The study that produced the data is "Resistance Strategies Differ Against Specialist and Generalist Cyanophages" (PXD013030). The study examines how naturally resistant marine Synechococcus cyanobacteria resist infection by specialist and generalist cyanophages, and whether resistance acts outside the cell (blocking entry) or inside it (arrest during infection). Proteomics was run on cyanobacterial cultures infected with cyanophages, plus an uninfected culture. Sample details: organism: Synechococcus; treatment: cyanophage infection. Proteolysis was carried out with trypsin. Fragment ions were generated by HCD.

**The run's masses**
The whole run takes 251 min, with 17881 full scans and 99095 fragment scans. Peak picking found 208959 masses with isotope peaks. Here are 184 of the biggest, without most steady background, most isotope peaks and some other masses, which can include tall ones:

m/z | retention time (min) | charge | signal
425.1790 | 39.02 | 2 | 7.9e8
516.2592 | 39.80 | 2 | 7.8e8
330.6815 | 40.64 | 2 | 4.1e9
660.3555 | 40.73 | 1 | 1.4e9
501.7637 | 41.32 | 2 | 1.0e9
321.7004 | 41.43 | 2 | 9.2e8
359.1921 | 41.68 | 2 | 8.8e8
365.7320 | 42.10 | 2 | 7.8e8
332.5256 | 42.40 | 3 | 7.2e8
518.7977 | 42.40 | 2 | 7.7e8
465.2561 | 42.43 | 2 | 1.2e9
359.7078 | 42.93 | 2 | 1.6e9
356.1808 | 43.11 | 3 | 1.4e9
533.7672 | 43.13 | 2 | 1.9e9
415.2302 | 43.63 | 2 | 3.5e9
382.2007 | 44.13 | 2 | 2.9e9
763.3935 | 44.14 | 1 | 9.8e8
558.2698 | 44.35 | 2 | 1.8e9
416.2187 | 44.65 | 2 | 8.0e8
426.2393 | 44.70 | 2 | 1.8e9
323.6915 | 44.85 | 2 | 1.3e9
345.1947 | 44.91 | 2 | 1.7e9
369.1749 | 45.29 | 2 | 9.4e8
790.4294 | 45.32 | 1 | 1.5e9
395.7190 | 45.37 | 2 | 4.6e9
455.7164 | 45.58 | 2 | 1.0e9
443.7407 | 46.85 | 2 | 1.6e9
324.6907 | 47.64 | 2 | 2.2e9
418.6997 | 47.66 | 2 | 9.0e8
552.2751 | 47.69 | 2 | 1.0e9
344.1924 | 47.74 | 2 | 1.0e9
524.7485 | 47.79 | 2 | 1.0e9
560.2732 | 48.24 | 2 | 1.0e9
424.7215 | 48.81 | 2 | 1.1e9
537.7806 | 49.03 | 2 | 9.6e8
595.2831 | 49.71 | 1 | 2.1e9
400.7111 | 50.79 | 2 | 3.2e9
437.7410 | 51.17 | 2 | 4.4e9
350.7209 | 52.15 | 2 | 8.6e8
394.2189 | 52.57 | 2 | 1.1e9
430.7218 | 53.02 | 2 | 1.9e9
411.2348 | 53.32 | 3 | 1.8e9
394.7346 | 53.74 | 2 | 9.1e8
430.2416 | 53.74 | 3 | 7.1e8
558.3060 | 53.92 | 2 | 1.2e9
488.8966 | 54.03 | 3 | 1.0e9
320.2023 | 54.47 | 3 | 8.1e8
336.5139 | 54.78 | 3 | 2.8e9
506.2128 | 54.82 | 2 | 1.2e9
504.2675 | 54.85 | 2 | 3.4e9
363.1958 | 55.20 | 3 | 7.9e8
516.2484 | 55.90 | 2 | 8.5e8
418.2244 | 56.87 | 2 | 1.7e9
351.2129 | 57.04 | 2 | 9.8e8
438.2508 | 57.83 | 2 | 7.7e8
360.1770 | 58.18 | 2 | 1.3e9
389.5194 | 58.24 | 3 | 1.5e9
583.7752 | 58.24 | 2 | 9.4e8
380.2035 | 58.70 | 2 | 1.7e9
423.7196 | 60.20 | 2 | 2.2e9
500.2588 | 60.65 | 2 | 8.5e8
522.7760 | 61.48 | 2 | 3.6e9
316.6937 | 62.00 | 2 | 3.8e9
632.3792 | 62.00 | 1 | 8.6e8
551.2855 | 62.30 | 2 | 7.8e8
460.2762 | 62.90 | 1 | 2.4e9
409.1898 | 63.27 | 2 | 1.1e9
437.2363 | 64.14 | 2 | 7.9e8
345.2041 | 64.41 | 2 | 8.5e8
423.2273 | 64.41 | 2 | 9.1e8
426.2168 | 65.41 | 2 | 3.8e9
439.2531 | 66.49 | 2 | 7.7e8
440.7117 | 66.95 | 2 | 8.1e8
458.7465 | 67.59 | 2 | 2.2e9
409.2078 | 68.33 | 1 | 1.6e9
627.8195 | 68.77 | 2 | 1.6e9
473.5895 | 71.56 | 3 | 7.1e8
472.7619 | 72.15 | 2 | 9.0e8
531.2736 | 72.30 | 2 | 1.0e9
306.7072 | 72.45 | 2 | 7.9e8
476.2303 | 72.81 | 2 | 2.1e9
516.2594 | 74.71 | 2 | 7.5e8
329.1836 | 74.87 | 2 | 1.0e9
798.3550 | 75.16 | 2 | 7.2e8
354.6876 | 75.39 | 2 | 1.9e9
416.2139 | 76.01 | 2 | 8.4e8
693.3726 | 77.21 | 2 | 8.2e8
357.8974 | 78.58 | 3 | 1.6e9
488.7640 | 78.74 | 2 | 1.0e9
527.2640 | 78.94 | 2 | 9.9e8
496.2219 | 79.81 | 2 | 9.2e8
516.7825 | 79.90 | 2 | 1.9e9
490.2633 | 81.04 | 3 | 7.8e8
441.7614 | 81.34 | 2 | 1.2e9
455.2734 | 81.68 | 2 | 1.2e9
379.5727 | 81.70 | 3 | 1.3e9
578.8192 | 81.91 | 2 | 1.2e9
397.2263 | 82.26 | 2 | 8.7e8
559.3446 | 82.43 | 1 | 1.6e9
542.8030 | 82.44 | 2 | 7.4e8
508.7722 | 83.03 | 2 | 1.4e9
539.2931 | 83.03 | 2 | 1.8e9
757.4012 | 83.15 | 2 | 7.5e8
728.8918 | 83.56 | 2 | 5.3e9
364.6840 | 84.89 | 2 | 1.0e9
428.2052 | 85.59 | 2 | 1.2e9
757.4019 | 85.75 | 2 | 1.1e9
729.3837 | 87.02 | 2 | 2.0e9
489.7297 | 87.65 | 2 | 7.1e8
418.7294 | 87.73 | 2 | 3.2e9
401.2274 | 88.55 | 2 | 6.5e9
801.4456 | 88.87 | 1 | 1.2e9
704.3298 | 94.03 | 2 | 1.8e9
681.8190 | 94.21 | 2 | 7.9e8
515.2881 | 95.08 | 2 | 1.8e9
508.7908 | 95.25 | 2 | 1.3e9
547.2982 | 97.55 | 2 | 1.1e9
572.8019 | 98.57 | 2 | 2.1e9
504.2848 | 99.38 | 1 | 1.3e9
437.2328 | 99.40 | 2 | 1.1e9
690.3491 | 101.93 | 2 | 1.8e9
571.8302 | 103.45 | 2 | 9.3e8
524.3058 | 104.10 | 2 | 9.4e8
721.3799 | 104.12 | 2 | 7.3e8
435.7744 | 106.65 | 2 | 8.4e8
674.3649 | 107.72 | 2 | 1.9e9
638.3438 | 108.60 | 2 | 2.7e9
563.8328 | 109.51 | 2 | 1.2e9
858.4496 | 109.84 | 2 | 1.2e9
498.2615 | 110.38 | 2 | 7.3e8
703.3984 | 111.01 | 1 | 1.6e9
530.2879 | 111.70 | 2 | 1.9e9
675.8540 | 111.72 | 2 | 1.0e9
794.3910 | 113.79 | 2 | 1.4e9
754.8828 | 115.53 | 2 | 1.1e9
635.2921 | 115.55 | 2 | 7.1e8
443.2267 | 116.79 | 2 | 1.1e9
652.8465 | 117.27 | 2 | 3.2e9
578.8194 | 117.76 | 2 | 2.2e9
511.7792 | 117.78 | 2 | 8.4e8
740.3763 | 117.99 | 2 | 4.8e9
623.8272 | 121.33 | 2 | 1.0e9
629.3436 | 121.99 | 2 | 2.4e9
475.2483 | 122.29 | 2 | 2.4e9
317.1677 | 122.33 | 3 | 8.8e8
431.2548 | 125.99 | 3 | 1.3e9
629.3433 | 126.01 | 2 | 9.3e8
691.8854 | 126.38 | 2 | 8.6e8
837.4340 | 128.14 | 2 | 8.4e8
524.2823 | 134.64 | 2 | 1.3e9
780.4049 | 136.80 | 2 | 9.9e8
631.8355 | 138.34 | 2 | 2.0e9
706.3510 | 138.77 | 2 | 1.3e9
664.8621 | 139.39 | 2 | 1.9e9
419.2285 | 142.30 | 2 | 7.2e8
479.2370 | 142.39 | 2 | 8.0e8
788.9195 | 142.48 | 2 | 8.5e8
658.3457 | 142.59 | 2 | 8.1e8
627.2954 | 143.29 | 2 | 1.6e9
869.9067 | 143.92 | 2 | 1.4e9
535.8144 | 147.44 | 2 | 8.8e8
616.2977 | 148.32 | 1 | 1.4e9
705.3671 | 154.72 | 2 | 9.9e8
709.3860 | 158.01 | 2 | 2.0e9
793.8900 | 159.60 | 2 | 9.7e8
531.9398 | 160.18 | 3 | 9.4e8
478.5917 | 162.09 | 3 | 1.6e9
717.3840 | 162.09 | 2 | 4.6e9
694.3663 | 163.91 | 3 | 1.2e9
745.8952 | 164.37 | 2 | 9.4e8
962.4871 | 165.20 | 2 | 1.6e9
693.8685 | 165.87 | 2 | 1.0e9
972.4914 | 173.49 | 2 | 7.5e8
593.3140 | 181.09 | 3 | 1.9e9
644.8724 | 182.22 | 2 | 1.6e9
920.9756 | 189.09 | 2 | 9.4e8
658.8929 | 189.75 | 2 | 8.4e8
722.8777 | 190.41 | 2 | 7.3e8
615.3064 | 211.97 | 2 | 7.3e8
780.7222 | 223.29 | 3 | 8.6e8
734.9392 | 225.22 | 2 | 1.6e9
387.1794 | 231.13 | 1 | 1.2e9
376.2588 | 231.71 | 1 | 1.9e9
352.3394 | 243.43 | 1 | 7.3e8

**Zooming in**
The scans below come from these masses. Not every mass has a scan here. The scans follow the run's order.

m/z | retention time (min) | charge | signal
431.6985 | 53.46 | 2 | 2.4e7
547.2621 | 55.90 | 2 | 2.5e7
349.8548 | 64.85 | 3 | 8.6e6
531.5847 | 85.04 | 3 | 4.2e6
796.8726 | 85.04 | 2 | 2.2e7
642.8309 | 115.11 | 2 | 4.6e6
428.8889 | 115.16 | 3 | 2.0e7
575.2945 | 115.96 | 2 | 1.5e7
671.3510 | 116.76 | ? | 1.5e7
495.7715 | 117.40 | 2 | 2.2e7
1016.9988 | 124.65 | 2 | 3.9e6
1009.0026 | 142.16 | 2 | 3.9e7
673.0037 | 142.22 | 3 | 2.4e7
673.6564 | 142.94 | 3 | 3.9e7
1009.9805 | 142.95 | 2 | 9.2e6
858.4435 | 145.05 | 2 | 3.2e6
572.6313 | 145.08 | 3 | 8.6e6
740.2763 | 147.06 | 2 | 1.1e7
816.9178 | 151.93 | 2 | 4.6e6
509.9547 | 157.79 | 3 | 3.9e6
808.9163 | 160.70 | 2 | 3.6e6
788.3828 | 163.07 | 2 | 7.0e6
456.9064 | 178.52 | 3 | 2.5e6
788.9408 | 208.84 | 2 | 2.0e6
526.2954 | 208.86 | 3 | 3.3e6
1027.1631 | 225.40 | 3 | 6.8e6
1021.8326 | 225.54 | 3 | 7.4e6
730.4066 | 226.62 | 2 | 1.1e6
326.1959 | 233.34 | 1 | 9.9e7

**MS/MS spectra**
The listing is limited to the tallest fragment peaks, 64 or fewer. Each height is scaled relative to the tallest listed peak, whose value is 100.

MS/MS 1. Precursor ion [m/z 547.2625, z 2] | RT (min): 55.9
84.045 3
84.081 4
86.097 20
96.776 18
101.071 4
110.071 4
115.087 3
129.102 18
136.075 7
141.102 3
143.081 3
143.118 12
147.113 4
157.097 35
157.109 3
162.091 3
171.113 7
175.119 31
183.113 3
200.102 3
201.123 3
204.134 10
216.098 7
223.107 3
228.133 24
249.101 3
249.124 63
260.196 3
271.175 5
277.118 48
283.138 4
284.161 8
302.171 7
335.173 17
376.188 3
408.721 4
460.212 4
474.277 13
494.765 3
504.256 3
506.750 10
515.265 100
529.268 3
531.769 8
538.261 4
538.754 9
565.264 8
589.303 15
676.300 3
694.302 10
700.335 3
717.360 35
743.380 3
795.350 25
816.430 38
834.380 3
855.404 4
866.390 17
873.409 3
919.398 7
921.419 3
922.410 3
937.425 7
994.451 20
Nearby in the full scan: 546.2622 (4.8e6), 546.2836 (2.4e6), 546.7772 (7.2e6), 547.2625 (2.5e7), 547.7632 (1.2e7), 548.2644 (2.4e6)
Identified fragments: [(147.113, "y1 +K"), (335.173, "y2 +M(+57.02)"), (565.264, "y4 +TE"), (694.302, "y5 +E"), (795.350, "y6 +T"), (866.390, "y7 +A"), (937.425, "y8 +A"), (994.451, "y9 +G"), (157.097, "b2 +VG"), (228.133, "b3 +A"), (529.268, "b6 +ATE"), (676.300, "y5-18"), (460.212, "y8-18^2"), (129.102, "a2"), (538.261, "p-18^2"), (538.754, "p-17^2"), (200.102, "internal-GAA"), (84.045, "E-18 immonium"), (84.081, "K-17 immonium")]
Sequence: VGAATETEM(+57.02)K [0.75]

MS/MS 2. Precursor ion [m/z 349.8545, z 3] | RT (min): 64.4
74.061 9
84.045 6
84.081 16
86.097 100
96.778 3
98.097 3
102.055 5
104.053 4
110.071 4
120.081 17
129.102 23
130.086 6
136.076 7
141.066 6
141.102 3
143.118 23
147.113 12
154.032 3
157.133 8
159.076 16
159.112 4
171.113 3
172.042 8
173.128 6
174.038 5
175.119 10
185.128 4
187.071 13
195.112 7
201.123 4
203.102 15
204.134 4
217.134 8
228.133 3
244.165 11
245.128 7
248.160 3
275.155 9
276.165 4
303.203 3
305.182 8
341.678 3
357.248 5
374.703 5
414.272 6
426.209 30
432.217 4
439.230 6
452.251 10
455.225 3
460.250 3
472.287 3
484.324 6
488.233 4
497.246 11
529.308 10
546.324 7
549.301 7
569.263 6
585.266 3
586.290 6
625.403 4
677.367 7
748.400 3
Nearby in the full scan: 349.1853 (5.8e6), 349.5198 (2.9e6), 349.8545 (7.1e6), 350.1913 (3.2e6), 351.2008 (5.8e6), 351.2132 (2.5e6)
Identified fragments: [(147.113, "y1 +K"), (74.061, "y1^2"), (204.134, "y2 +G"), (303.203, "y3 +V"), (546.324, "y5 +DK"), (677.367, "y6 +M"), (748.400, "y7 +A"), (374.703, "y7^2"), (432.217, "y8^2 +D"), (185.128, "b2 +IA"), (129.102, "y1-18"), (130.086, "y1-17"), (414.272, "y4-17"), (157.133, "a2"), (84.081, "K-17 immonium"), (86.097, "L/I immonium"), (104.053, "M immonium")]
Sequence: IADAMDKVGK [0.99]

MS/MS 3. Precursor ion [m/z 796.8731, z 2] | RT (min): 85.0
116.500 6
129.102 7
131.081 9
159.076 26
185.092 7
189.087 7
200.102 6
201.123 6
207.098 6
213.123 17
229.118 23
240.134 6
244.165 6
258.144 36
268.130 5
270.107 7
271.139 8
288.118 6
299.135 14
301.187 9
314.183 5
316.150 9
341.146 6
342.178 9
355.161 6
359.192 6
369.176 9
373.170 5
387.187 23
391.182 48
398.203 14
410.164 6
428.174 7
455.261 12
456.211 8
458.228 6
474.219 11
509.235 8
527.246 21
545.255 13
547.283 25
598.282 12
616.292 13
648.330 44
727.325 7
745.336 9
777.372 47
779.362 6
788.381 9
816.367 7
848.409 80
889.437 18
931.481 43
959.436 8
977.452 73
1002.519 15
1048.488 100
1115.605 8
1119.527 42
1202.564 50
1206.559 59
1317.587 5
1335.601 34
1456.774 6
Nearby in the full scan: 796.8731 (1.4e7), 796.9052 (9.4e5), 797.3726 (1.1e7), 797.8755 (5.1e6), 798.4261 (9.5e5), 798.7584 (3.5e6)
Identified fragments: [(207.098, "y2 +TS"), (391.182, "y4 +PS"), (547.283, "y5 +R"), (648.330, "y6 +T"), (777.372, "y7 +E"), (848.409, "y8 +A"), (977.452, "y9 +E"), (1048.488, "y10 +A"), (1119.527, "y11 +A"), (1206.559, "y12 +S"), (1335.601, "y13 +E"), (159.076, "b2 +SA"), (258.144, "b3 +V"), (387.187, "b4 +E"), (474.219, "b5 +S"), (545.255, "b6 +A"), (616.292, "b7 +A"), (745.336, "b8 +E"), (816.367, "b9 +A"), (1202.564, "b12 +ETR"), (189.087, "y2-18"), (373.170, "y4-18"), (959.436, "y9-18"), (1317.587, "y13-18"), (240.134, "b3-18"), (369.176, "b4-18"), (456.211, "b5-18"), (527.246, "b6-18"), (598.282, "b7-18"), (727.325, "b8-18"), (131.081, "a2"), (359.192, "a4"), (788.381, "a9"), (185.092, "internal-PS"), (201.123, "internal-VE-28"), (229.118, "internal-VE"), (270.107, "internal-ESA-18"), (288.118, "internal-ESA"), (316.150, "internal-VES")]
Sequence: SAVESAAEAETRPSTS [0.99]

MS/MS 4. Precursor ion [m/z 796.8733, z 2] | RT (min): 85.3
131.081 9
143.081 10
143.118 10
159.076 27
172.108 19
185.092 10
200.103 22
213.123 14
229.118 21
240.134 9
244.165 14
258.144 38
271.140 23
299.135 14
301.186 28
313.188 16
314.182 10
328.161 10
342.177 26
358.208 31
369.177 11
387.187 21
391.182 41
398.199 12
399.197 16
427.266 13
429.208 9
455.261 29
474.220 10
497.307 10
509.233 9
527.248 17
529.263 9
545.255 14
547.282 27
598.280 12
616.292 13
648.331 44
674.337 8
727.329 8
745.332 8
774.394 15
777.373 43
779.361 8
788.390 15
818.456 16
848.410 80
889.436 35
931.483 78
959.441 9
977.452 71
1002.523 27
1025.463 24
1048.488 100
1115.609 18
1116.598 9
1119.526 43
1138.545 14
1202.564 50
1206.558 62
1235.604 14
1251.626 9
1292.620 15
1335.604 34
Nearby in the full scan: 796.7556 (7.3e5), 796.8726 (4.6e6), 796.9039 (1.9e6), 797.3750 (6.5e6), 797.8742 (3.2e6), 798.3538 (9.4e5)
The same precursor as scan 3 and at about the same time. Recurring here: scan 3's y6, y7, y8, y9, y10, y11, y12 and y13.
Identified fragments: [(391.182, "y4"), (547.282, "y5 +R"), (648.331, "y6 +T"), (777.373, "y7 +E"), (848.410, "y8 +A"), (977.452, "y9 +E"), (1048.488, "y10 +A"), (1119.526, "y11 +A"), (1206.558, "y12 +S"), (1335.604, "y13 +E"), (159.076, "b2 +SA"), (258.144, "b3 +V"), (387.187, "b4 +E"), (474.220, "b5 +S"), (545.255, "b6 +A"), (616.292, "b7 +A"), (745.332, "b8 +E"), (1202.564, "b12"), (959.441, "y9-18"), (240.134, "b3-18"), (369.177, "b4-18"), (527.248, "b6-18"), (598.280, "b7-18"), (727.329, "b8-18"), (131.081, "a2"), (143.081, "internal-AA"), (185.092, "internal-PS"), (229.118, "internal-VE")]
Sequence: SAVESAAEAETRPSTS [0.99]

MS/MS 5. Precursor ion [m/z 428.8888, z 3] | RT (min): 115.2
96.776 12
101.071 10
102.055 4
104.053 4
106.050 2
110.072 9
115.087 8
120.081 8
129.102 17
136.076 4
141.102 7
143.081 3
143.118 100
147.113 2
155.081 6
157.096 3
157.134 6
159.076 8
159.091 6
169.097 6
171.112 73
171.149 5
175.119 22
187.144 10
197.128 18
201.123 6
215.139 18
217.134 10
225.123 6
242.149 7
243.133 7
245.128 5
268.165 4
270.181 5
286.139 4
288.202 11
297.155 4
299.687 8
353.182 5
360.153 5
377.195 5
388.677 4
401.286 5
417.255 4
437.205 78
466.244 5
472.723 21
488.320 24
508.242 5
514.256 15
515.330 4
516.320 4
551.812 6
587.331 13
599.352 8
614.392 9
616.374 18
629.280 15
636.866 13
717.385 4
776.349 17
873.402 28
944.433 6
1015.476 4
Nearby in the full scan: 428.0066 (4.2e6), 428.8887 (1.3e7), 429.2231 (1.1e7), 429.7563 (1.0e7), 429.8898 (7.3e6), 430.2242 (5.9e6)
Identified fragments: [(175.119, "y1 +R"), (377.195, "y3 +MA"), (514.256, "y4 +H"), (629.280, "y5 +D"), (776.349, "y6 +F"), (388.677, "y6^2"), (873.402, "y7 +P"), (437.205, "y7^2"), (944.433, "y8 +A"), (472.723, "y8^2"), (1015.476, "y9 +A"), (508.242, "y9^2"), (171.112, "b2 +AV"), (270.181, "b3 +V"), (143.118, "a2"), (115.087, "internal-AA-28"), (141.102, "internal-AP-28"), (143.081, "internal-AA"), (169.097, "internal-AP"), (217.134, "internal-PF-28"), (242.149, "internal-VAA"), (245.128, "internal-PF"), (360.153, "internal-PFD"), (104.053, "M immonium"), (110.072, "H immonium"), (120.081, "F immonium")]
Sequence: AVVAAPFDHMAR [0.99]

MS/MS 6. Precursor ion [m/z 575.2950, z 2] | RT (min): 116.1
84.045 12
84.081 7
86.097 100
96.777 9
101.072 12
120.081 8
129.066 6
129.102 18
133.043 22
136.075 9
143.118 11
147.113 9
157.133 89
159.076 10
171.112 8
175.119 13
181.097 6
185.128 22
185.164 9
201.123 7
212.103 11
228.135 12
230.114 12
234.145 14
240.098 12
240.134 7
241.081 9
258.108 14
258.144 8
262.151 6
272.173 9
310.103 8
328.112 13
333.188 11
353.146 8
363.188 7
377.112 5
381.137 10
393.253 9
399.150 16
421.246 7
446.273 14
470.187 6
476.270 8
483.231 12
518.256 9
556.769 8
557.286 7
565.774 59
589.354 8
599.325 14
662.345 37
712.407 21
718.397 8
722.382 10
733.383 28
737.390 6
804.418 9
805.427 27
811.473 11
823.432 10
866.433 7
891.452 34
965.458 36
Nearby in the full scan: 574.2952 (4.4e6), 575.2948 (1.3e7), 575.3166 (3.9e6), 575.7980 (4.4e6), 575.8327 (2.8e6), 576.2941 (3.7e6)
Identified fragments: [(147.113, "y1 +K"), (234.145, "y2 +S"), (363.188, "y3 +E"), (476.270, "y4 +L"), (589.354, "y5 +L"), (718.397, "y6 +E"), (805.427, "y7 +S"), (965.458, "y8 +C(+57.02)"), (483.231, "y8^2"), (185.128, "b2 +AI"), (129.102, "y1-18"), (157.133, "a2"), (377.112, "internal-C(+57.02)SE"), (84.045, "E-18 immonium"), (84.081, "K-17 immonium"), (86.097, "L/I immonium"), (133.043, "C(cam) immonium")]
Sequence: AIC(+57.02)SELLESK [0.99]

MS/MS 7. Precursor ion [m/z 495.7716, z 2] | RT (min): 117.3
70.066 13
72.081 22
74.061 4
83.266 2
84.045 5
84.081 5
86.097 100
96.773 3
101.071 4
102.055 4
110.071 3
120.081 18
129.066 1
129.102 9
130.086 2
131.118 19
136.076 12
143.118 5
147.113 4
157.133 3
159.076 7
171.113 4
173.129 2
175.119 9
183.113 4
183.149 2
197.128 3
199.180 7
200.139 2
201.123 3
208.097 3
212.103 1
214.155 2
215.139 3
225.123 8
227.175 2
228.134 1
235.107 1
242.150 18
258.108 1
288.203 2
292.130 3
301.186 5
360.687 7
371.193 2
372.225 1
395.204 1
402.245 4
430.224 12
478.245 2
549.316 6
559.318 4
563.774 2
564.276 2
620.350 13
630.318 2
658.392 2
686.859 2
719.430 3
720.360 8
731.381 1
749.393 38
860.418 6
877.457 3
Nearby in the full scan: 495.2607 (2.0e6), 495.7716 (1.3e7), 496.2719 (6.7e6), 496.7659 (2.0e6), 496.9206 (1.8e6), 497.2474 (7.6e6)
Identified fragments: [(175.119, "y1 +R"), (288.203, "y2 +L"), (402.245, "y3 +N"), (549.316, "y4 +F"), (620.350, "y5 +A"), (749.393, "y6 +E"), (877.457, "y7 +Q"), (242.150, "b2 +LQ"), (371.193, "b3 +E"), (731.381, "y6-18"), (860.418, "y7-17"), (430.224, "y7-18^2"), (225.123, "b2-17"), (214.155, "a2"), (200.139, "internal-NL-28"), (228.134, "internal-NL"), (258.108, "internal-QE"), (84.045, "E-18 immonium"), (86.097, "L/I immonium"), (101.071, "Q immonium"), (102.055, "E immonium"), (120.081, "F immonium")]
Sequence: LQEAFNLR [0.99]

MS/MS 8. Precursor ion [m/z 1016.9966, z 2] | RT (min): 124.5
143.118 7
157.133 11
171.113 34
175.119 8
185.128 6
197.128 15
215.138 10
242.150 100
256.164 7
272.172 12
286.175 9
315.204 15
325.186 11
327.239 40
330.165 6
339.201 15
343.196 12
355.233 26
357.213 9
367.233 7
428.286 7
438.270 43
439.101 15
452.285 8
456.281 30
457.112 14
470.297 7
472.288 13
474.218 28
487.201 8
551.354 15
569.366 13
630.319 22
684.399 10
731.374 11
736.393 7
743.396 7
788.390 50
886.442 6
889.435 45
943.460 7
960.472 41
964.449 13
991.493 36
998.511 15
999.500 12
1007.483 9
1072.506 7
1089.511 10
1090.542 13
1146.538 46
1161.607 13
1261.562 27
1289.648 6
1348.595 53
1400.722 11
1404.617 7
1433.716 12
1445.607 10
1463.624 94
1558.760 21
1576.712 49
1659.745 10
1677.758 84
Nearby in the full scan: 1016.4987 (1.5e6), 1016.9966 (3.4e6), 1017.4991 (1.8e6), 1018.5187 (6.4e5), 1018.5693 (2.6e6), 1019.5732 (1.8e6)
Identified fragments: -
Sequence: unassigned

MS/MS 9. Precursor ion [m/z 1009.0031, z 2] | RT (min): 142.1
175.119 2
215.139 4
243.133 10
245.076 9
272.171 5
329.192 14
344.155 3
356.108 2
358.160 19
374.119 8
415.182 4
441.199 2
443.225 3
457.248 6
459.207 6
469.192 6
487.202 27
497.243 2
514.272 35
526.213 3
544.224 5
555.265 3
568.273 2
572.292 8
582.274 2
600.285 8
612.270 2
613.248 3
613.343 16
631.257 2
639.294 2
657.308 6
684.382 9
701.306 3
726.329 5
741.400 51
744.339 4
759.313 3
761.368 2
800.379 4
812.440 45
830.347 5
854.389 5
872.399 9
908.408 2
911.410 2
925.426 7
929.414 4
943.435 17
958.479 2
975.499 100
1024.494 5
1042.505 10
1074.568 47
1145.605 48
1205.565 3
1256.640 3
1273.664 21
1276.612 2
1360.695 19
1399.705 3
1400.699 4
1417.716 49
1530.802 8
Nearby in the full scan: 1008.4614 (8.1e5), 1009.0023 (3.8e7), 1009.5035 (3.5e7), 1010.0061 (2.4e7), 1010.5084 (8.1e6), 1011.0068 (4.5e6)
Identified fragments: [(175.119, "y1 +R"), (272.171, "y2 +P"), (329.192, "y3 +G"), (457.248, "y4 +Q"), (514.272, "y5 +G"), (613.343, "y6 +V"), (684.382, "y7 +A"), (741.400, "y8 +G"), (812.440, "y9 +A"), (975.499, "y10 +Y"), (1074.568, "y11 +V"), (1145.605, "y12 +A"), (1273.664, "y13 +Q"), (1360.695, "y14 +S"), (1417.716, "y15 +G"), (1530.802, "y16 +L"), (243.133, "b2 +IE"), (358.160, "b3 +D"), (487.202, "b4 +E"), (600.285, "b5 +L"), (657.308, "b6 +G"), (744.339, "b7 +S"), (872.399, "b8 +Q"), (943.435, "b9 +A"), (1042.505, "b10 +V"), (1205.565, "b11 +Y"), (1276.612, "b12 +A"), (497.243, "y5-17"), (958.479, "y10-17"), (1256.640, "y13-17"), (1399.705, "y15-18"), (1400.699, "y15-17"), (469.192, "b4-18"), (582.274, "b5-18"), (639.294, "b6-18"), (726.329, "b7-18"), (854.389, "b8-18"), (925.426, "b9-18"), (1024.494, "b10-18"), (215.139, "a2"), (459.207, "a4"), (572.292, "a5"), (245.076, "internal-ED"), (344.155, "internal-GSQA"), (356.108, "internal-EDE-18"), (374.119, "internal-EDE"), (415.182, "internal-DELG")]
Sequence: IEDELGSQAVYAGAVGQGPR [0.99]

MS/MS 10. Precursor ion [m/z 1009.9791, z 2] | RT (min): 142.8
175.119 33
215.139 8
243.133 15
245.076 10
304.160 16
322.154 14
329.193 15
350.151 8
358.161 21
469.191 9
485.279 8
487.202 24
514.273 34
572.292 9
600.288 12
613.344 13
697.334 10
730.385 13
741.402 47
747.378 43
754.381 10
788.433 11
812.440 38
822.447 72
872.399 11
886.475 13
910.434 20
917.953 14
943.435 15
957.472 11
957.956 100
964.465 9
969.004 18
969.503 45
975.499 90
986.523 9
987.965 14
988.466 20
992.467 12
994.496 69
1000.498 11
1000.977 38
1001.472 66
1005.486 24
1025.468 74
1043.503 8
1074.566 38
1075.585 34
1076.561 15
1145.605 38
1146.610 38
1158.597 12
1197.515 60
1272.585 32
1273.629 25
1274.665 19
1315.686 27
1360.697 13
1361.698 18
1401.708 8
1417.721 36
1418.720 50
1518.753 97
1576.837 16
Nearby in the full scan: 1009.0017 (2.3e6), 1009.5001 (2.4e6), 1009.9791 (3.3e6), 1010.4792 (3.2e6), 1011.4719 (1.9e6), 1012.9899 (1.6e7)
Identified fragments: [(175.119, "y1 +R"), (822.447, "y7"), (994.496, "y9 +GD"), (1272.585, "y11 +YD"), (215.139, "b2 +LT"), (485.279, "b4 +NR"), (747.378, "b6 +FD"), (910.434, "b7 +Y"), (1025.468, "b8 +D"), (1197.515, "b10 +GD"), (1000.977, "p-18^2"), (1001.472, "p-17^2")]
Sequence: LTNRFDYDGDYGTVLNR [0.90]
Likely interfering peptide: IEDELGSQAVYAGAVGQGPR, 2+, precursor 1009.00. Ions: b2 243.133, y3 329.193, b3 358.161, b4 487.202, y5 514.273, b5 600.288, y6 613.344, y8 741.402, y9 812.440, b8 872.399, b9 943.435, y10 975.499, y11 1074.566, y12 1145.605, y14 1360.697, y15 1417.721

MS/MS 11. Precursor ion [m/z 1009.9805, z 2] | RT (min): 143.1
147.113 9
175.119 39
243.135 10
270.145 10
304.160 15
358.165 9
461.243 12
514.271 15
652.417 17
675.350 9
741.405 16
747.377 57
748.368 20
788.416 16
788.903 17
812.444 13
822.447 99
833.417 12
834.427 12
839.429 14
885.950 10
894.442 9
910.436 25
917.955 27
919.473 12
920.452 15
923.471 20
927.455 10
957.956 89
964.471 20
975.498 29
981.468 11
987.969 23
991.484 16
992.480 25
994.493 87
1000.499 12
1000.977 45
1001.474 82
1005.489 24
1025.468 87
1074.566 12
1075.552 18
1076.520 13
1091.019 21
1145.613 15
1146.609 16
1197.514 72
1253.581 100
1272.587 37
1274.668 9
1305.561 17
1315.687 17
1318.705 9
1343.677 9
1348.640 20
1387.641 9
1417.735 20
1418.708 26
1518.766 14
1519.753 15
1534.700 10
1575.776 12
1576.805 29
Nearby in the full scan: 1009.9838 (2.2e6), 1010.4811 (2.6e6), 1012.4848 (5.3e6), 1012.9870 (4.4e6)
The same precursor as scan 10 and at about the same time. Recurring here: that scan's b6, b7, b8, b10, y1, y7, y9 and y11.
Identified fragments: [(175.119, "y1 +R"), (822.447, "y7"), (994.493, "y9 +GD"), (1272.587, "y11 +YD"), (747.377, "b6"), (910.436, "b7 +Y"), (1025.468, "b8 +D"), (1197.514, "b10 +GD"), (919.473, "y8-18"), (920.452, "y8-17"), (1000.977, "p-18^2"), (1001.474, "p-17^2")]
Sequence: LTNRFDYDGDYGTVLNR [0.90]
Likely interfering peptide: IEDELGSQAVYAGAVGQGPR, 2+, precursor 1009.00. Ions: b2 243.135, y5 514.271, y8 741.405, y10 975.498, y11 1074.566, y12 1145.613

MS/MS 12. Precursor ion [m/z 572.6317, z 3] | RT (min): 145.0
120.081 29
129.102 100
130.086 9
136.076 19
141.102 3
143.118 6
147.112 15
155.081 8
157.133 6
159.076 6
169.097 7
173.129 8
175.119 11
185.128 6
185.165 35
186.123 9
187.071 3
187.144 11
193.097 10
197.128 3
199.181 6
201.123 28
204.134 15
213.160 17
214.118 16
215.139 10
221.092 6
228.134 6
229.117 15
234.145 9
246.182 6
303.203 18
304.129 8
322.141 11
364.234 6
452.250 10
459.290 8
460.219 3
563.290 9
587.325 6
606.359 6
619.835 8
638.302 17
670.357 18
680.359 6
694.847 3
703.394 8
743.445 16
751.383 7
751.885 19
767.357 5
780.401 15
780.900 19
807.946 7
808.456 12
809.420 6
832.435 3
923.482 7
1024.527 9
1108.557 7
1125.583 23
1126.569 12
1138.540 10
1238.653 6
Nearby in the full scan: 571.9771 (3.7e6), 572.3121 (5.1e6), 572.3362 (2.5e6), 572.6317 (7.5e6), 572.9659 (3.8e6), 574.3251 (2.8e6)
Identified fragments: [(147.112, "y1 +K"), (234.145, "y2 +S"), (452.250, "y4 +AF"), (680.359, "y6 +LD"), (808.456, "y7 +K"), (923.482, "y8 +D"), (1024.527, "y9 +T"), (1125.583, "y10 +T"), (563.290, "y10^2"), (1238.653, "y11 +I"), (619.835, "y11^2"), (670.357, "y12^2 +T"), (751.885, "y13^2 +Y"), (780.401, "y14^2 +G"), (214.118, "b2 +(+57.02)-VG"), (130.086, "y1-17"), (1108.557, "y10-17"), (460.219, "b4-18"), (129.102, "a1"), (186.123, "a2"), (159.076, "internal-DA-28"), (187.071, "internal-DA"), (187.144, "internal-TI-28"), (193.097, "internal-GY-28"), (197.128, "internal-TI-18"), (201.123, "internal-LD-28"), (215.139, "internal-TI"), (221.092, "internal-GY"), (229.117, "internal-LD"), (304.129, "internal-GYT-18"), (322.141, "internal-GYT"), (120.081, "F immonium"), (136.076, "Y immonium"), (780.900, "y14^2 M+1")]
Sequence: (+57.02)-VGYTITTDKLDAFSK [0.85]

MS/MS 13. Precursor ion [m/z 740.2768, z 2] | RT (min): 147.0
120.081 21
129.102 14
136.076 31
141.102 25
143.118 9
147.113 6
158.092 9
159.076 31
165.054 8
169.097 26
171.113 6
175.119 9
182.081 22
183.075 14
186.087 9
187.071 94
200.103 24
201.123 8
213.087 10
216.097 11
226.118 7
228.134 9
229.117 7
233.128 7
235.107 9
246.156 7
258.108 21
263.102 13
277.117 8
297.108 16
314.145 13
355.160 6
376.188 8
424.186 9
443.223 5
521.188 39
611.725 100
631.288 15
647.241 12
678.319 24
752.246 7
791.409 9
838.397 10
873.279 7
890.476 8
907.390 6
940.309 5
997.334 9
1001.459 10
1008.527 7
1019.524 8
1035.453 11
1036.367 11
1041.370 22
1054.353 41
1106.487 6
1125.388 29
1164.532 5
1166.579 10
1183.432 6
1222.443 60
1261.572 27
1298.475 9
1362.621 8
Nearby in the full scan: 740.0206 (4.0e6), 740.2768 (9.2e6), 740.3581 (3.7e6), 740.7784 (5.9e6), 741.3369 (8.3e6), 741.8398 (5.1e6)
Identified fragments: [(182.081, "y1 +Y"), (297.108, "y2 +D"), (752.246, "y7"), (940.309, "y9 +GM"), (997.334, "y10 +G"), (1054.353, "y11 +G"), (1125.388, "y12 +A"), (1222.443, "y13 +P"), (187.071, "b2 +DA"), (258.108, "b3 +A"), (355.160, "b4 +P"), (1036.367, "b13"), (1183.432, "b14 +F"), (1298.475, "b15 +D"), (159.076, "a2"), (186.087, "internal-AGG"), (226.118, "internal-PAG"), (120.081, "F immonium"), (136.076, "Y immonium")]
Sequence: DAAPAGGGMGGGDFDY plus a sodium ion in place of a proton (+21.982 Da), site not determined [0.90]

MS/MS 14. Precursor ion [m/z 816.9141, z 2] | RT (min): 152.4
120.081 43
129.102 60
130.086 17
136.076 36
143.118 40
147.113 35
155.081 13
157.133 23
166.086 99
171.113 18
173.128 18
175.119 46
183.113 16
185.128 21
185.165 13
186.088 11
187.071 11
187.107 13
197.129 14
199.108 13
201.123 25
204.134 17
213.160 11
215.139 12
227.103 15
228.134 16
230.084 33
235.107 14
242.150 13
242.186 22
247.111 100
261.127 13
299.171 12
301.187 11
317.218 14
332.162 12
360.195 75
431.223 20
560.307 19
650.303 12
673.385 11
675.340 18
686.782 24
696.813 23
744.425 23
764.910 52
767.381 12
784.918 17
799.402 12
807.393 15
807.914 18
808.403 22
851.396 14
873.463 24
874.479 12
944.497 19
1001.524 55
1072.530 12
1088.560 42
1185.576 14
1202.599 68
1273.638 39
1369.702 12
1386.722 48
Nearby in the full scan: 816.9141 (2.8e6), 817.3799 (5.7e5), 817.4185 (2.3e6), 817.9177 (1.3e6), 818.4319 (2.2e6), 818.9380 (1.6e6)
Identified fragments: [(147.113, "y1 +K"), (317.218, "y3 +AV"), (560.307, "y5 +EN"), (673.385, "y6 +L"), (744.425, "y7 +A"), (873.463, "y8 +E"), (944.497, "y9 +A"), (1001.524, "y10 +G"), (1088.560, "y11 +S"), (1202.599, "y12 +N"), (1273.638, "y13 +A"), (1386.722, "y14 +L"), (767.381, "y15^2 +M(+15.99)"), (247.111, "b2 +VM(+15.99)"), (360.195, "b3 +L"), (129.102, "y1-18"), (130.086, "y1-17"), (1185.576, "y12-17"), (1369.702, "y14-17"), (183.113, "b2-64"), (784.918, "p-64^2"), (807.914, "p-18^2"), (808.403, "p-17^2"), (143.118, "internal-AV-28"), (157.133, "internal-LA-28"), (171.113, "internal-AV"), (185.128, "internal-LA"), (186.088, "internal-AN"), (261.127, "internal-M(+15.99)L"), (299.171, "internal-LAN"), (332.162, "internal-M(+15.99)LA")]
Sequence: VM(+15.99)LANSGAEALENAVK [0.99]

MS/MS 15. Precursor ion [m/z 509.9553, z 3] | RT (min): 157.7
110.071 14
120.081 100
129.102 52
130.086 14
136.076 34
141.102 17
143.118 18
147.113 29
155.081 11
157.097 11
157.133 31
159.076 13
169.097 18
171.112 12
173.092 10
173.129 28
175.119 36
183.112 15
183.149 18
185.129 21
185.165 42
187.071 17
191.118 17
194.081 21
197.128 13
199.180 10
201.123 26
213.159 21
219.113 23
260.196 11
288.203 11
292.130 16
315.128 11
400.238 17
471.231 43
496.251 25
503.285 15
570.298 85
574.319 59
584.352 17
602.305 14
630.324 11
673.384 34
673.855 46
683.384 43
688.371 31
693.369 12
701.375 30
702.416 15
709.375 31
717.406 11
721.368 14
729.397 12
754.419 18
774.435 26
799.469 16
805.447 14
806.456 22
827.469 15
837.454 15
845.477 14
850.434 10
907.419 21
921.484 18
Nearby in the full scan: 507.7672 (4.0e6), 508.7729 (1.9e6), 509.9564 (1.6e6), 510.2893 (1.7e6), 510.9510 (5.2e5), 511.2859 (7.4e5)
Identified fragments: [(147.113, "y1 +K"), (260.196, "y2 +L"), (503.285, "y4 +DQ"), (574.319, "y5 +A"), (673.384, "y6 +V"), (774.435, "y7 +T"), (845.477, "y8 +A"), (471.231, "b4"), (570.298, "b5 +V"), (683.384, "b6 +L"), (754.419, "b7 +A"), (129.102, "y1-18"), (130.086, "y1-17"), (827.469, "y8-18"), (837.454, "b8-18"), (315.128, "internal-QAD")]
Sequence: RQADVLATVADQLK [0.99]

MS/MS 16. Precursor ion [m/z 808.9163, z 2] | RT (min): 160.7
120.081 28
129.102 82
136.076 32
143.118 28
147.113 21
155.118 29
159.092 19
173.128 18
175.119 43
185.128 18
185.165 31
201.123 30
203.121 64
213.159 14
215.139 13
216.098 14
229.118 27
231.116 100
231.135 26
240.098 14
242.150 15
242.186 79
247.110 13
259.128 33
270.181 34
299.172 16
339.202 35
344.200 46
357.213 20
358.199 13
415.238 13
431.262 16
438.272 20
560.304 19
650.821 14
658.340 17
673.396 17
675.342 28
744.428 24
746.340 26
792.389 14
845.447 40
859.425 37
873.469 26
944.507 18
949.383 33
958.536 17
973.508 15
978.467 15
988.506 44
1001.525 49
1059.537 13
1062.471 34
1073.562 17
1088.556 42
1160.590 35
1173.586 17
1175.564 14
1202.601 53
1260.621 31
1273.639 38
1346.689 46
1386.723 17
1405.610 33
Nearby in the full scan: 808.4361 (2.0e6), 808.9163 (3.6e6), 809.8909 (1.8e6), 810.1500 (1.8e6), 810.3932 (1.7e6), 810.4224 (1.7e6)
Relative to scan 14, the neutral mass is about 16.00 Da lighter. Shared peaks include that scan's y7, y8, y9, y10, y11, y12, y13 and y14. Shifted by that mass: that scan's b2 to 231.116, b3 to 344.200.
Identified fragments: [(147.113, "y1 +K"), (431.262, "y4 +NAV"), (560.304, "y5 +E"), (744.428, "y7 +AL"), (873.469, "y8 +E"), (944.507, "y9 +A"), (1001.525, "y10 +G"), (1088.556, "y11 +S"), (1202.601, "y12 +N"), (1273.639, "y13 +A"), (1386.723, "y14 +L"), (231.116, "b2 +VM"), (344.200, "b3 +L"), (415.238, "b4 +A"), (129.102, "y1-18"), (203.121, "a2"), (216.098, "internal-SGA"), (299.172, "internal-LAN")]
Sequence: VMLANSGAEALENAVK [0.99]

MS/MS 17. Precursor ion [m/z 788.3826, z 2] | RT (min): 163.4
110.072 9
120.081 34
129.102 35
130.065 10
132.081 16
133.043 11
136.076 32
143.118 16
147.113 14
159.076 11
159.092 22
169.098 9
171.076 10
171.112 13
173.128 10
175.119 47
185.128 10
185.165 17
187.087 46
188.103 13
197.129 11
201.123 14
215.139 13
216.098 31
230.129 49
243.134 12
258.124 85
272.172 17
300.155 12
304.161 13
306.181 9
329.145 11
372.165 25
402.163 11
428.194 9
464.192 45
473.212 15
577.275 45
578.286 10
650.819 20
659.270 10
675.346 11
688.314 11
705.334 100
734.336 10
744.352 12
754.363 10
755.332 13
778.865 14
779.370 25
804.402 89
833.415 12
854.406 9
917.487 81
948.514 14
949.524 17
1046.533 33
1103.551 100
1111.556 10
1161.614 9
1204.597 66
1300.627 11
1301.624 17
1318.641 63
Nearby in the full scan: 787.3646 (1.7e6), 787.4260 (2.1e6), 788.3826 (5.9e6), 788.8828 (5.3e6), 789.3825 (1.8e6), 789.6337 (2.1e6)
Identified fragments: [(175.119, "y1 +R"), (304.161, "y2 +E"), (464.192, "y3 +C(+57.02)"), (577.275, "y4 +L"), (705.334, "y5 +Q"), (804.402, "y6 +V"), (917.487, "y7 +L"), (1046.533, "y8 +E"), (1103.551, "y9 +G"), (1204.597, "y10 +T"), (1318.641, "y11 +N"), (258.124, "b2 +AW"), (372.165, "b3 +N"), (473.212, "b4 +T"), (688.314, "y5-17"), (1300.627, "y11-18"), (1301.624, "y11-17"), (650.819, "y11-18^2"), (744.352, "y12-17^2"), (755.332, "b7-17"), (854.406, "b8-17"), (230.129, "a2"), (779.370, "p-18^2"), (159.076, "internal-TG"), (188.103, "internal-NT-28"), (215.139, "internal-EL-28"), (216.098, "internal-NT"), (243.134, "internal-EL"), (300.155, "internal-GEL"), (402.163, "internal-NTGE"), (133.043, "C(cam) immonium"), (159.092, "W immonium")]
Sequence: AWNTGELVQLC(+57.02)ER [0.99]

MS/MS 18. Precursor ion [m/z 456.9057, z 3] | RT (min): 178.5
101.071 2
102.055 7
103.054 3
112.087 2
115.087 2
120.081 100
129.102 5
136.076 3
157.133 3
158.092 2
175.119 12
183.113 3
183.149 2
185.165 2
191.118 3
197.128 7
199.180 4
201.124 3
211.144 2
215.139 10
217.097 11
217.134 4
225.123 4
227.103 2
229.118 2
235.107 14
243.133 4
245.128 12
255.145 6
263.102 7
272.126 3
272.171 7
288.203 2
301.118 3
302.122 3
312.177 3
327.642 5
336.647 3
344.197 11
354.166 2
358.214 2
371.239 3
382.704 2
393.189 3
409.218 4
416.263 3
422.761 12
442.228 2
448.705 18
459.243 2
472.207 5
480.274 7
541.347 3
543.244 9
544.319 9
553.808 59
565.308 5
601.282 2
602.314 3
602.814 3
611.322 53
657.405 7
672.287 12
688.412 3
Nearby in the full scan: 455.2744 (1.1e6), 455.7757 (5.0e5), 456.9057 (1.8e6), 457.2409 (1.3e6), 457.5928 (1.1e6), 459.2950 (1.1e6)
Identified fragments: [(175.119, "y1 +R"), (272.171, "y2 +P"), (371.239, "y3 +V"), (541.347, "y5 +GL"), (688.412, "y6 +F"), (422.761, "y7^2 +R"), (480.274, "y8^2 +D"), (553.808, "y9^2 +F"), (611.322, "y10^2 +D"), (263.102, "b2 +FD"), (158.092, "y1-17"), (255.145, "y2-17"), (602.314, "y10-18^2"), (602.814, "y10-17^2"), (235.107, "a2"), (197.128, "internal-VP"), (112.087, "R-17 immonium"), (120.081, "F immonium")]
Sequence: FDFDRFGLVPR [0.99]
Likely interfering peptide: LDGTDVLLQQLR, 3+, precursor 457.59. Ions: b2 229.118, y2 288.203, y3 416.263, y4 544.319, b6 601.282, y5 657.405

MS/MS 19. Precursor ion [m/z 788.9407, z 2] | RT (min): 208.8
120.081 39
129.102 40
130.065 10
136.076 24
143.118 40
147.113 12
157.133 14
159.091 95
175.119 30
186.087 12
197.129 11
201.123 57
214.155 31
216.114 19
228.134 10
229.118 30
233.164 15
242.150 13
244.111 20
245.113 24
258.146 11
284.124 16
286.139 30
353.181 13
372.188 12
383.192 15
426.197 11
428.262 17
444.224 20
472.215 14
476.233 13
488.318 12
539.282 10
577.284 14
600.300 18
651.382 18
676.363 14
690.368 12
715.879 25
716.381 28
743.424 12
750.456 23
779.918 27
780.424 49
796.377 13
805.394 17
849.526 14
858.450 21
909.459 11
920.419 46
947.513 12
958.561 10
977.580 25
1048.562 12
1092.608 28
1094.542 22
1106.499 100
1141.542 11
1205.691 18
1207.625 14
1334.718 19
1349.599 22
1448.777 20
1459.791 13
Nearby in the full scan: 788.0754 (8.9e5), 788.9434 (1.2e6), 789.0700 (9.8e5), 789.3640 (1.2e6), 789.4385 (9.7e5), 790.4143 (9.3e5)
Identified fragments: [(175.119, "y1 +R"), (488.318, "y4 +SLL"), (651.382, "y5 +Y"), (750.456, "y6 +V"), (849.526, "y7 +V"), (977.580, "y8 +Q"), (1092.608, "y9 +D"), (1205.691, "y10 +L"), (1334.718, "y11 +E"), (1448.777, "y12 +N"), (372.188, "b3 +KNE"), (600.300, "b5 +LD"), (715.879, "y12-18^2"), (716.381, "y12-17^2"), (909.459, "b8-17"), (780.424, "p-17^2"), (136.076, "Y immonium")]
Sequence: KNELDQVVYSLLR [0.99]

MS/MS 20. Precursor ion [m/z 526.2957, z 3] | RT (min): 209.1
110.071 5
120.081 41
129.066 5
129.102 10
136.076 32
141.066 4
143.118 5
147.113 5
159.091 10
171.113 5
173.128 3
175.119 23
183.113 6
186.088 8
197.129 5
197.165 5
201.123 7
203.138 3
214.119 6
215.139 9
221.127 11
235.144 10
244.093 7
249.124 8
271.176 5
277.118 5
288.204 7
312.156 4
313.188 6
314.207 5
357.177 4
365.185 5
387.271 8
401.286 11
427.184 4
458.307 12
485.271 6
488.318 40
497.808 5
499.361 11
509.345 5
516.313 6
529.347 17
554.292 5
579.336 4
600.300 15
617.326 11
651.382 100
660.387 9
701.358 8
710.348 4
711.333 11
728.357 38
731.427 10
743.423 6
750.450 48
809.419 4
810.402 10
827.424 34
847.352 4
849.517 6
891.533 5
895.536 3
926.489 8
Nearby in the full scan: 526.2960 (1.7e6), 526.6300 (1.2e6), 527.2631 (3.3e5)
Same neutral mass as scan 19, at another charge and at about the same time. Shared peaks include scan 19's b5, y1, y4, y5, y6 and y7.
Identified fragments: [(175.119, "y1 +R"), (288.204, "y2 +L"), (401.286, "y3 +L"), (488.318, "y4 +S"), (651.382, "y5 +Y"), (750.450, "y6 +V"), (849.517, "y7 +V"), (485.271, "b4"), (600.300, "b5 +D"), (728.357, "b6 +Q"), (827.424, "b7 +V"), (926.489, "b8 +V"), (271.176, "y2-17"), (710.348, "b6-18"), (711.333, "b6-17"), (809.419, "b7-18"), (810.402, "b7-17"), (173.128, "internal-SL-28"), (183.113, "internal-SL-18"), (201.123, "internal-SL"), (244.093, "internal-NE"), (314.207, "internal-SLL"), (357.177, "internal-NEL"), (136.076, "Y immonium")]
Sequence: KNELDQVVYSLLR [0.99]

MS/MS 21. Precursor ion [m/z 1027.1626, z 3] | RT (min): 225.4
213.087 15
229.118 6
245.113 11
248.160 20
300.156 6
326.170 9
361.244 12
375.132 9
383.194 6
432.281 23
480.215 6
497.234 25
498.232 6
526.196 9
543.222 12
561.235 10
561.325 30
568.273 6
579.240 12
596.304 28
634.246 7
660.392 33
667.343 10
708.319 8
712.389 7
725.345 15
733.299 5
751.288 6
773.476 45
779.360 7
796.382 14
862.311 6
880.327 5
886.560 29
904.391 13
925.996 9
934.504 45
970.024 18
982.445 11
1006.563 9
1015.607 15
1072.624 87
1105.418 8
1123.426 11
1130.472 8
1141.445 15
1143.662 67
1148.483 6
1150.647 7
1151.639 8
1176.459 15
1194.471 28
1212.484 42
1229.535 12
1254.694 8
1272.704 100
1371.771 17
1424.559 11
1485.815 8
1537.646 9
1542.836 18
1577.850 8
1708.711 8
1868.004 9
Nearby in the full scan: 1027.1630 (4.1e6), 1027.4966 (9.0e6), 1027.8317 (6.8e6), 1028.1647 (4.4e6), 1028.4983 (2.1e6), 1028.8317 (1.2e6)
Identified fragments: [(248.160, "y2 +TK"), (361.244, "y3 +I"), (432.281, "y4 +A"), (561.325, "y5 +E"), (660.392, "y6 +V"), (773.476, "y7 +L"), (886.560, "y8 +I"), (1015.607, "y9 +E"), (1072.624, "y10 +G"), (1143.662, "y11 +A"), (1272.704, "y12 +E"), (1371.771, "y13 +V"), (1485.815, "y14 +N"), (1542.836, "y15 +G"), (1868.004, "y18 +PDL"), (934.504, "y18^2"), (970.024, "y19^2 +A"), (579.240, "b6"), (751.288, "b8 +GD"), (880.327, "b9 +E"), (1141.445, "b12 +GGF"), (1212.484, "b13 +A"), (1424.559, "b15 +PD"), (1537.646, "b16 +L"), (1708.711, "b18 +GN"), (1254.694, "y12-18"), (925.996, "y18-17^2"), (375.132, "b4-18"), (561.235, "b6-18"), (1123.426, "b12-18"), (1148.483, "b13-64"), (1194.471, "b13-18"), (213.087, "internal-PD"), (229.118, "internal-DL"), (300.156, "internal-VEA"), (326.170, "internal-PDL"), (383.194, "internal-PDLG"), (497.234, "internal-PDLGN"), (596.304, "internal-PDLGNV")]
Sequence: GM(+15.99)STSVGDEGGFAPDLGNVEAGEILVEAITK [0.99]

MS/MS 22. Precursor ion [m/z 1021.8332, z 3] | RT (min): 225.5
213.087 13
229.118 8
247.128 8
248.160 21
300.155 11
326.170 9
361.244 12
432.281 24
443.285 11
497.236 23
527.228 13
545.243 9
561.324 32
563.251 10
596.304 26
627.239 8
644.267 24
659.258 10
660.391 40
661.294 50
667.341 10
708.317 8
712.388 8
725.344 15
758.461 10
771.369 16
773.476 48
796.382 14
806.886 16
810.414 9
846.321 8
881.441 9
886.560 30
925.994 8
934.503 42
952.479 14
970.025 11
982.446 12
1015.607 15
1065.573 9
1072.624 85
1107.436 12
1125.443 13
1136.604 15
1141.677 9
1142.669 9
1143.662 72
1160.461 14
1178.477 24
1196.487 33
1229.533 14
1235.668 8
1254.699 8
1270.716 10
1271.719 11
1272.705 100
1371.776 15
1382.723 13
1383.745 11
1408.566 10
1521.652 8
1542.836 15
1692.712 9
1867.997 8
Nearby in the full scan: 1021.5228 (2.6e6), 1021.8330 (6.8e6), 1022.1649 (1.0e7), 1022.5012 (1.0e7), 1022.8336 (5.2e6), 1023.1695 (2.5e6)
Relative to scan 21, this peptide measures about 15.99 Da lighter. Shared peaks include scan 21's y10, y11, y12, y13, y15, y18, y18^2 and y19^2. Shifted by that mass: scan 21's b6 to 563.251, b12 to 1125.443, b13 to 1196.487, b15 to 1408.566, b16 to 1521.652.
Identified fragments: [(248.160, "y2 +TK"), (361.244, "y3 +I"), (432.281, "y4 +A"), (561.324, "y5 +E"), (660.391, "y6 +V"), (773.476, "y7 +L"), (886.560, "y8 +I"), (1015.607, "y9 +E"), (1072.624, "y10 +G"), (1143.662, "y11 +A"), (1272.705, "y12 +E"), (1371.776, "y13 +V"), (1542.836, "y15 +GN"), (1867.997, "y18 +PDL"), (934.503, "y18^2"), (970.025, "y19^2 +A"), (563.251, "b6"), (1125.443, "b12"), (1196.487, "b13 +A"), (1408.566, "b15 +PD"), (1521.652, "b16 +L"), (1692.712, "b18 +GN"), (1254.699, "y12-18"), (925.994, "y18-17^2"), (545.243, "b6-18"), (846.321, "b9-18"), (1107.436, "b12-18"), (1178.477, "b13-18"), (213.087, "internal-PD"), (229.118, "internal-DL"), (300.155, "internal-VEA"), (326.170, "internal-PDL"), (497.236, "internal-PDLGN"), (596.304, "internal-PDLGNV")]
Sequence: GMSTSVGDEGGFAPDLGNVEAGEILVEAITK [0.99]

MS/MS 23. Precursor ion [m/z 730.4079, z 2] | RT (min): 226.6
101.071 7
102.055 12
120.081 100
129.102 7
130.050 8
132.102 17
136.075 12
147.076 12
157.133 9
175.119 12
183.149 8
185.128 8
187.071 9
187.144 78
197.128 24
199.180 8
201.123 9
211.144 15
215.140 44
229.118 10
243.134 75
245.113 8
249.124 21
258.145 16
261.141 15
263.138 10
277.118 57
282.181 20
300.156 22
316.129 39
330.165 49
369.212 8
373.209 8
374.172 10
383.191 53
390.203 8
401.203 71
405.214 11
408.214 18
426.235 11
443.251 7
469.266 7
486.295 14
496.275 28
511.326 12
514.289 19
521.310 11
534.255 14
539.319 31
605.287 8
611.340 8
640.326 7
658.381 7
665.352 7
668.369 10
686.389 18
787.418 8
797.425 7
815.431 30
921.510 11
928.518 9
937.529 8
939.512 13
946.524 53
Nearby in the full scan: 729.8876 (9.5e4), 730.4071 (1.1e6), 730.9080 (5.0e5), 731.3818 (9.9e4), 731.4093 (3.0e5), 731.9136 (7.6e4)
Identified fragments: [(132.102, "y1 +L"), (261.141, "y2 +E"), (408.214, "y3 +F"), (665.352, "y6 +SGL"), (946.524, "y9 +PLA"), (215.140, "b2 +TI"), (330.165, "b3 +D"), (401.203, "b4 +A"), (514.289, "b5 +L"), (611.340, "b6 +P"), (939.512, "b10"), (243.134, "y2-18"), (390.203, "y3-18"), (928.518, "y9-18"), (197.128, "b2-18"), (383.191, "b4-18"), (496.275, "b5-18"), (921.510, "b10-18"), (187.144, "a2"), (373.209, "a4"), (486.295, "a5"), (157.133, "internal-AL-28"), (183.149, "internal-LP-28"), (185.128, "internal-AL"), (187.071, "internal-DA"), (201.123, "internal-ID-28"), (211.144, "internal-LP"), (229.118, "internal-ID"), (249.124, "internal-FE-28"), (258.145, "internal-SGL"), (277.118, "internal-FE"), (282.181, "internal-ALP"), (300.156, "internal-IDA"), (369.212, "internal-PLAS"), (405.214, "internal-SGLF"), (426.235, "internal-PLASG"), (539.319, "internal-PLASGL"), (102.055, "E immonium"), (120.081, "F immonium")]
Sequence: TIDALPLASGLFEL [0.99]

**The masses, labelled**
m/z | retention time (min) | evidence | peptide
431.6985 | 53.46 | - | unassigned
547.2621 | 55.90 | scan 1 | VGAATETEM(+57.02)K (uncertain)
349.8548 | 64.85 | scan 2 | IADAMDKVGK
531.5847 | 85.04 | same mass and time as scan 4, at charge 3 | SAVESAAEAETRPSTS
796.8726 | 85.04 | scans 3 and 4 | SAVESAAEAETRPSTS
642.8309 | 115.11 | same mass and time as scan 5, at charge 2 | AVVAAPFDHMAR
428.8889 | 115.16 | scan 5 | AVVAAPFDHMAR
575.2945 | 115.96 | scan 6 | AIC(+57.02)SELLESK
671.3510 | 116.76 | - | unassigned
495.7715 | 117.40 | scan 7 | LQEAFNLR
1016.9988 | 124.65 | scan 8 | unassigned
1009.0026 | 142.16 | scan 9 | IEDELGSQAVYAGAVGQGPR
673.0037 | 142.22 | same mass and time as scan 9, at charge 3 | IEDELGSQAVYAGAVGQGPR
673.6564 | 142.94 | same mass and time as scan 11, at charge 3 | LTNRFDYDGDYGTVLNR
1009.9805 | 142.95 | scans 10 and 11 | LTNRFDYDGDYGTVLNR
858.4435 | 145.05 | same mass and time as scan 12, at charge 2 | (+57.02)-VGYTITTDKLDAFSK
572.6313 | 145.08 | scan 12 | (+57.02)-VGYTITTDKLDAFSK
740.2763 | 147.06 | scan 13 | DAAPAGGGMGGGDFDY, carrying a sodium ion in place of a proton (+21.982 Da) at an undetermined site
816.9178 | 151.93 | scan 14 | VM(+15.99)LANSGAEALENAVK
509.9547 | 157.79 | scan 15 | RQADVLATVADQLK
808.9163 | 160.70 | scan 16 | VMLANSGAEALENAVK
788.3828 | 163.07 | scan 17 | AWNTGELVQLC(+57.02)ER
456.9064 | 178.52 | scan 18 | FDFDRFGLVPR
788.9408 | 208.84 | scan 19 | KNELDQVVYSLLR
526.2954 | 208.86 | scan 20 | KNELDQVVYSLLR
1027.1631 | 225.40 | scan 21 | GM(+15.99)STSVGDEGGFAPDLGNVEAGEILVEAITK
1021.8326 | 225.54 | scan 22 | GMSTSVGDEGGFAPDLGNVEAGEILVEAITK
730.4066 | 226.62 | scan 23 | TIDALPLASGLFEL
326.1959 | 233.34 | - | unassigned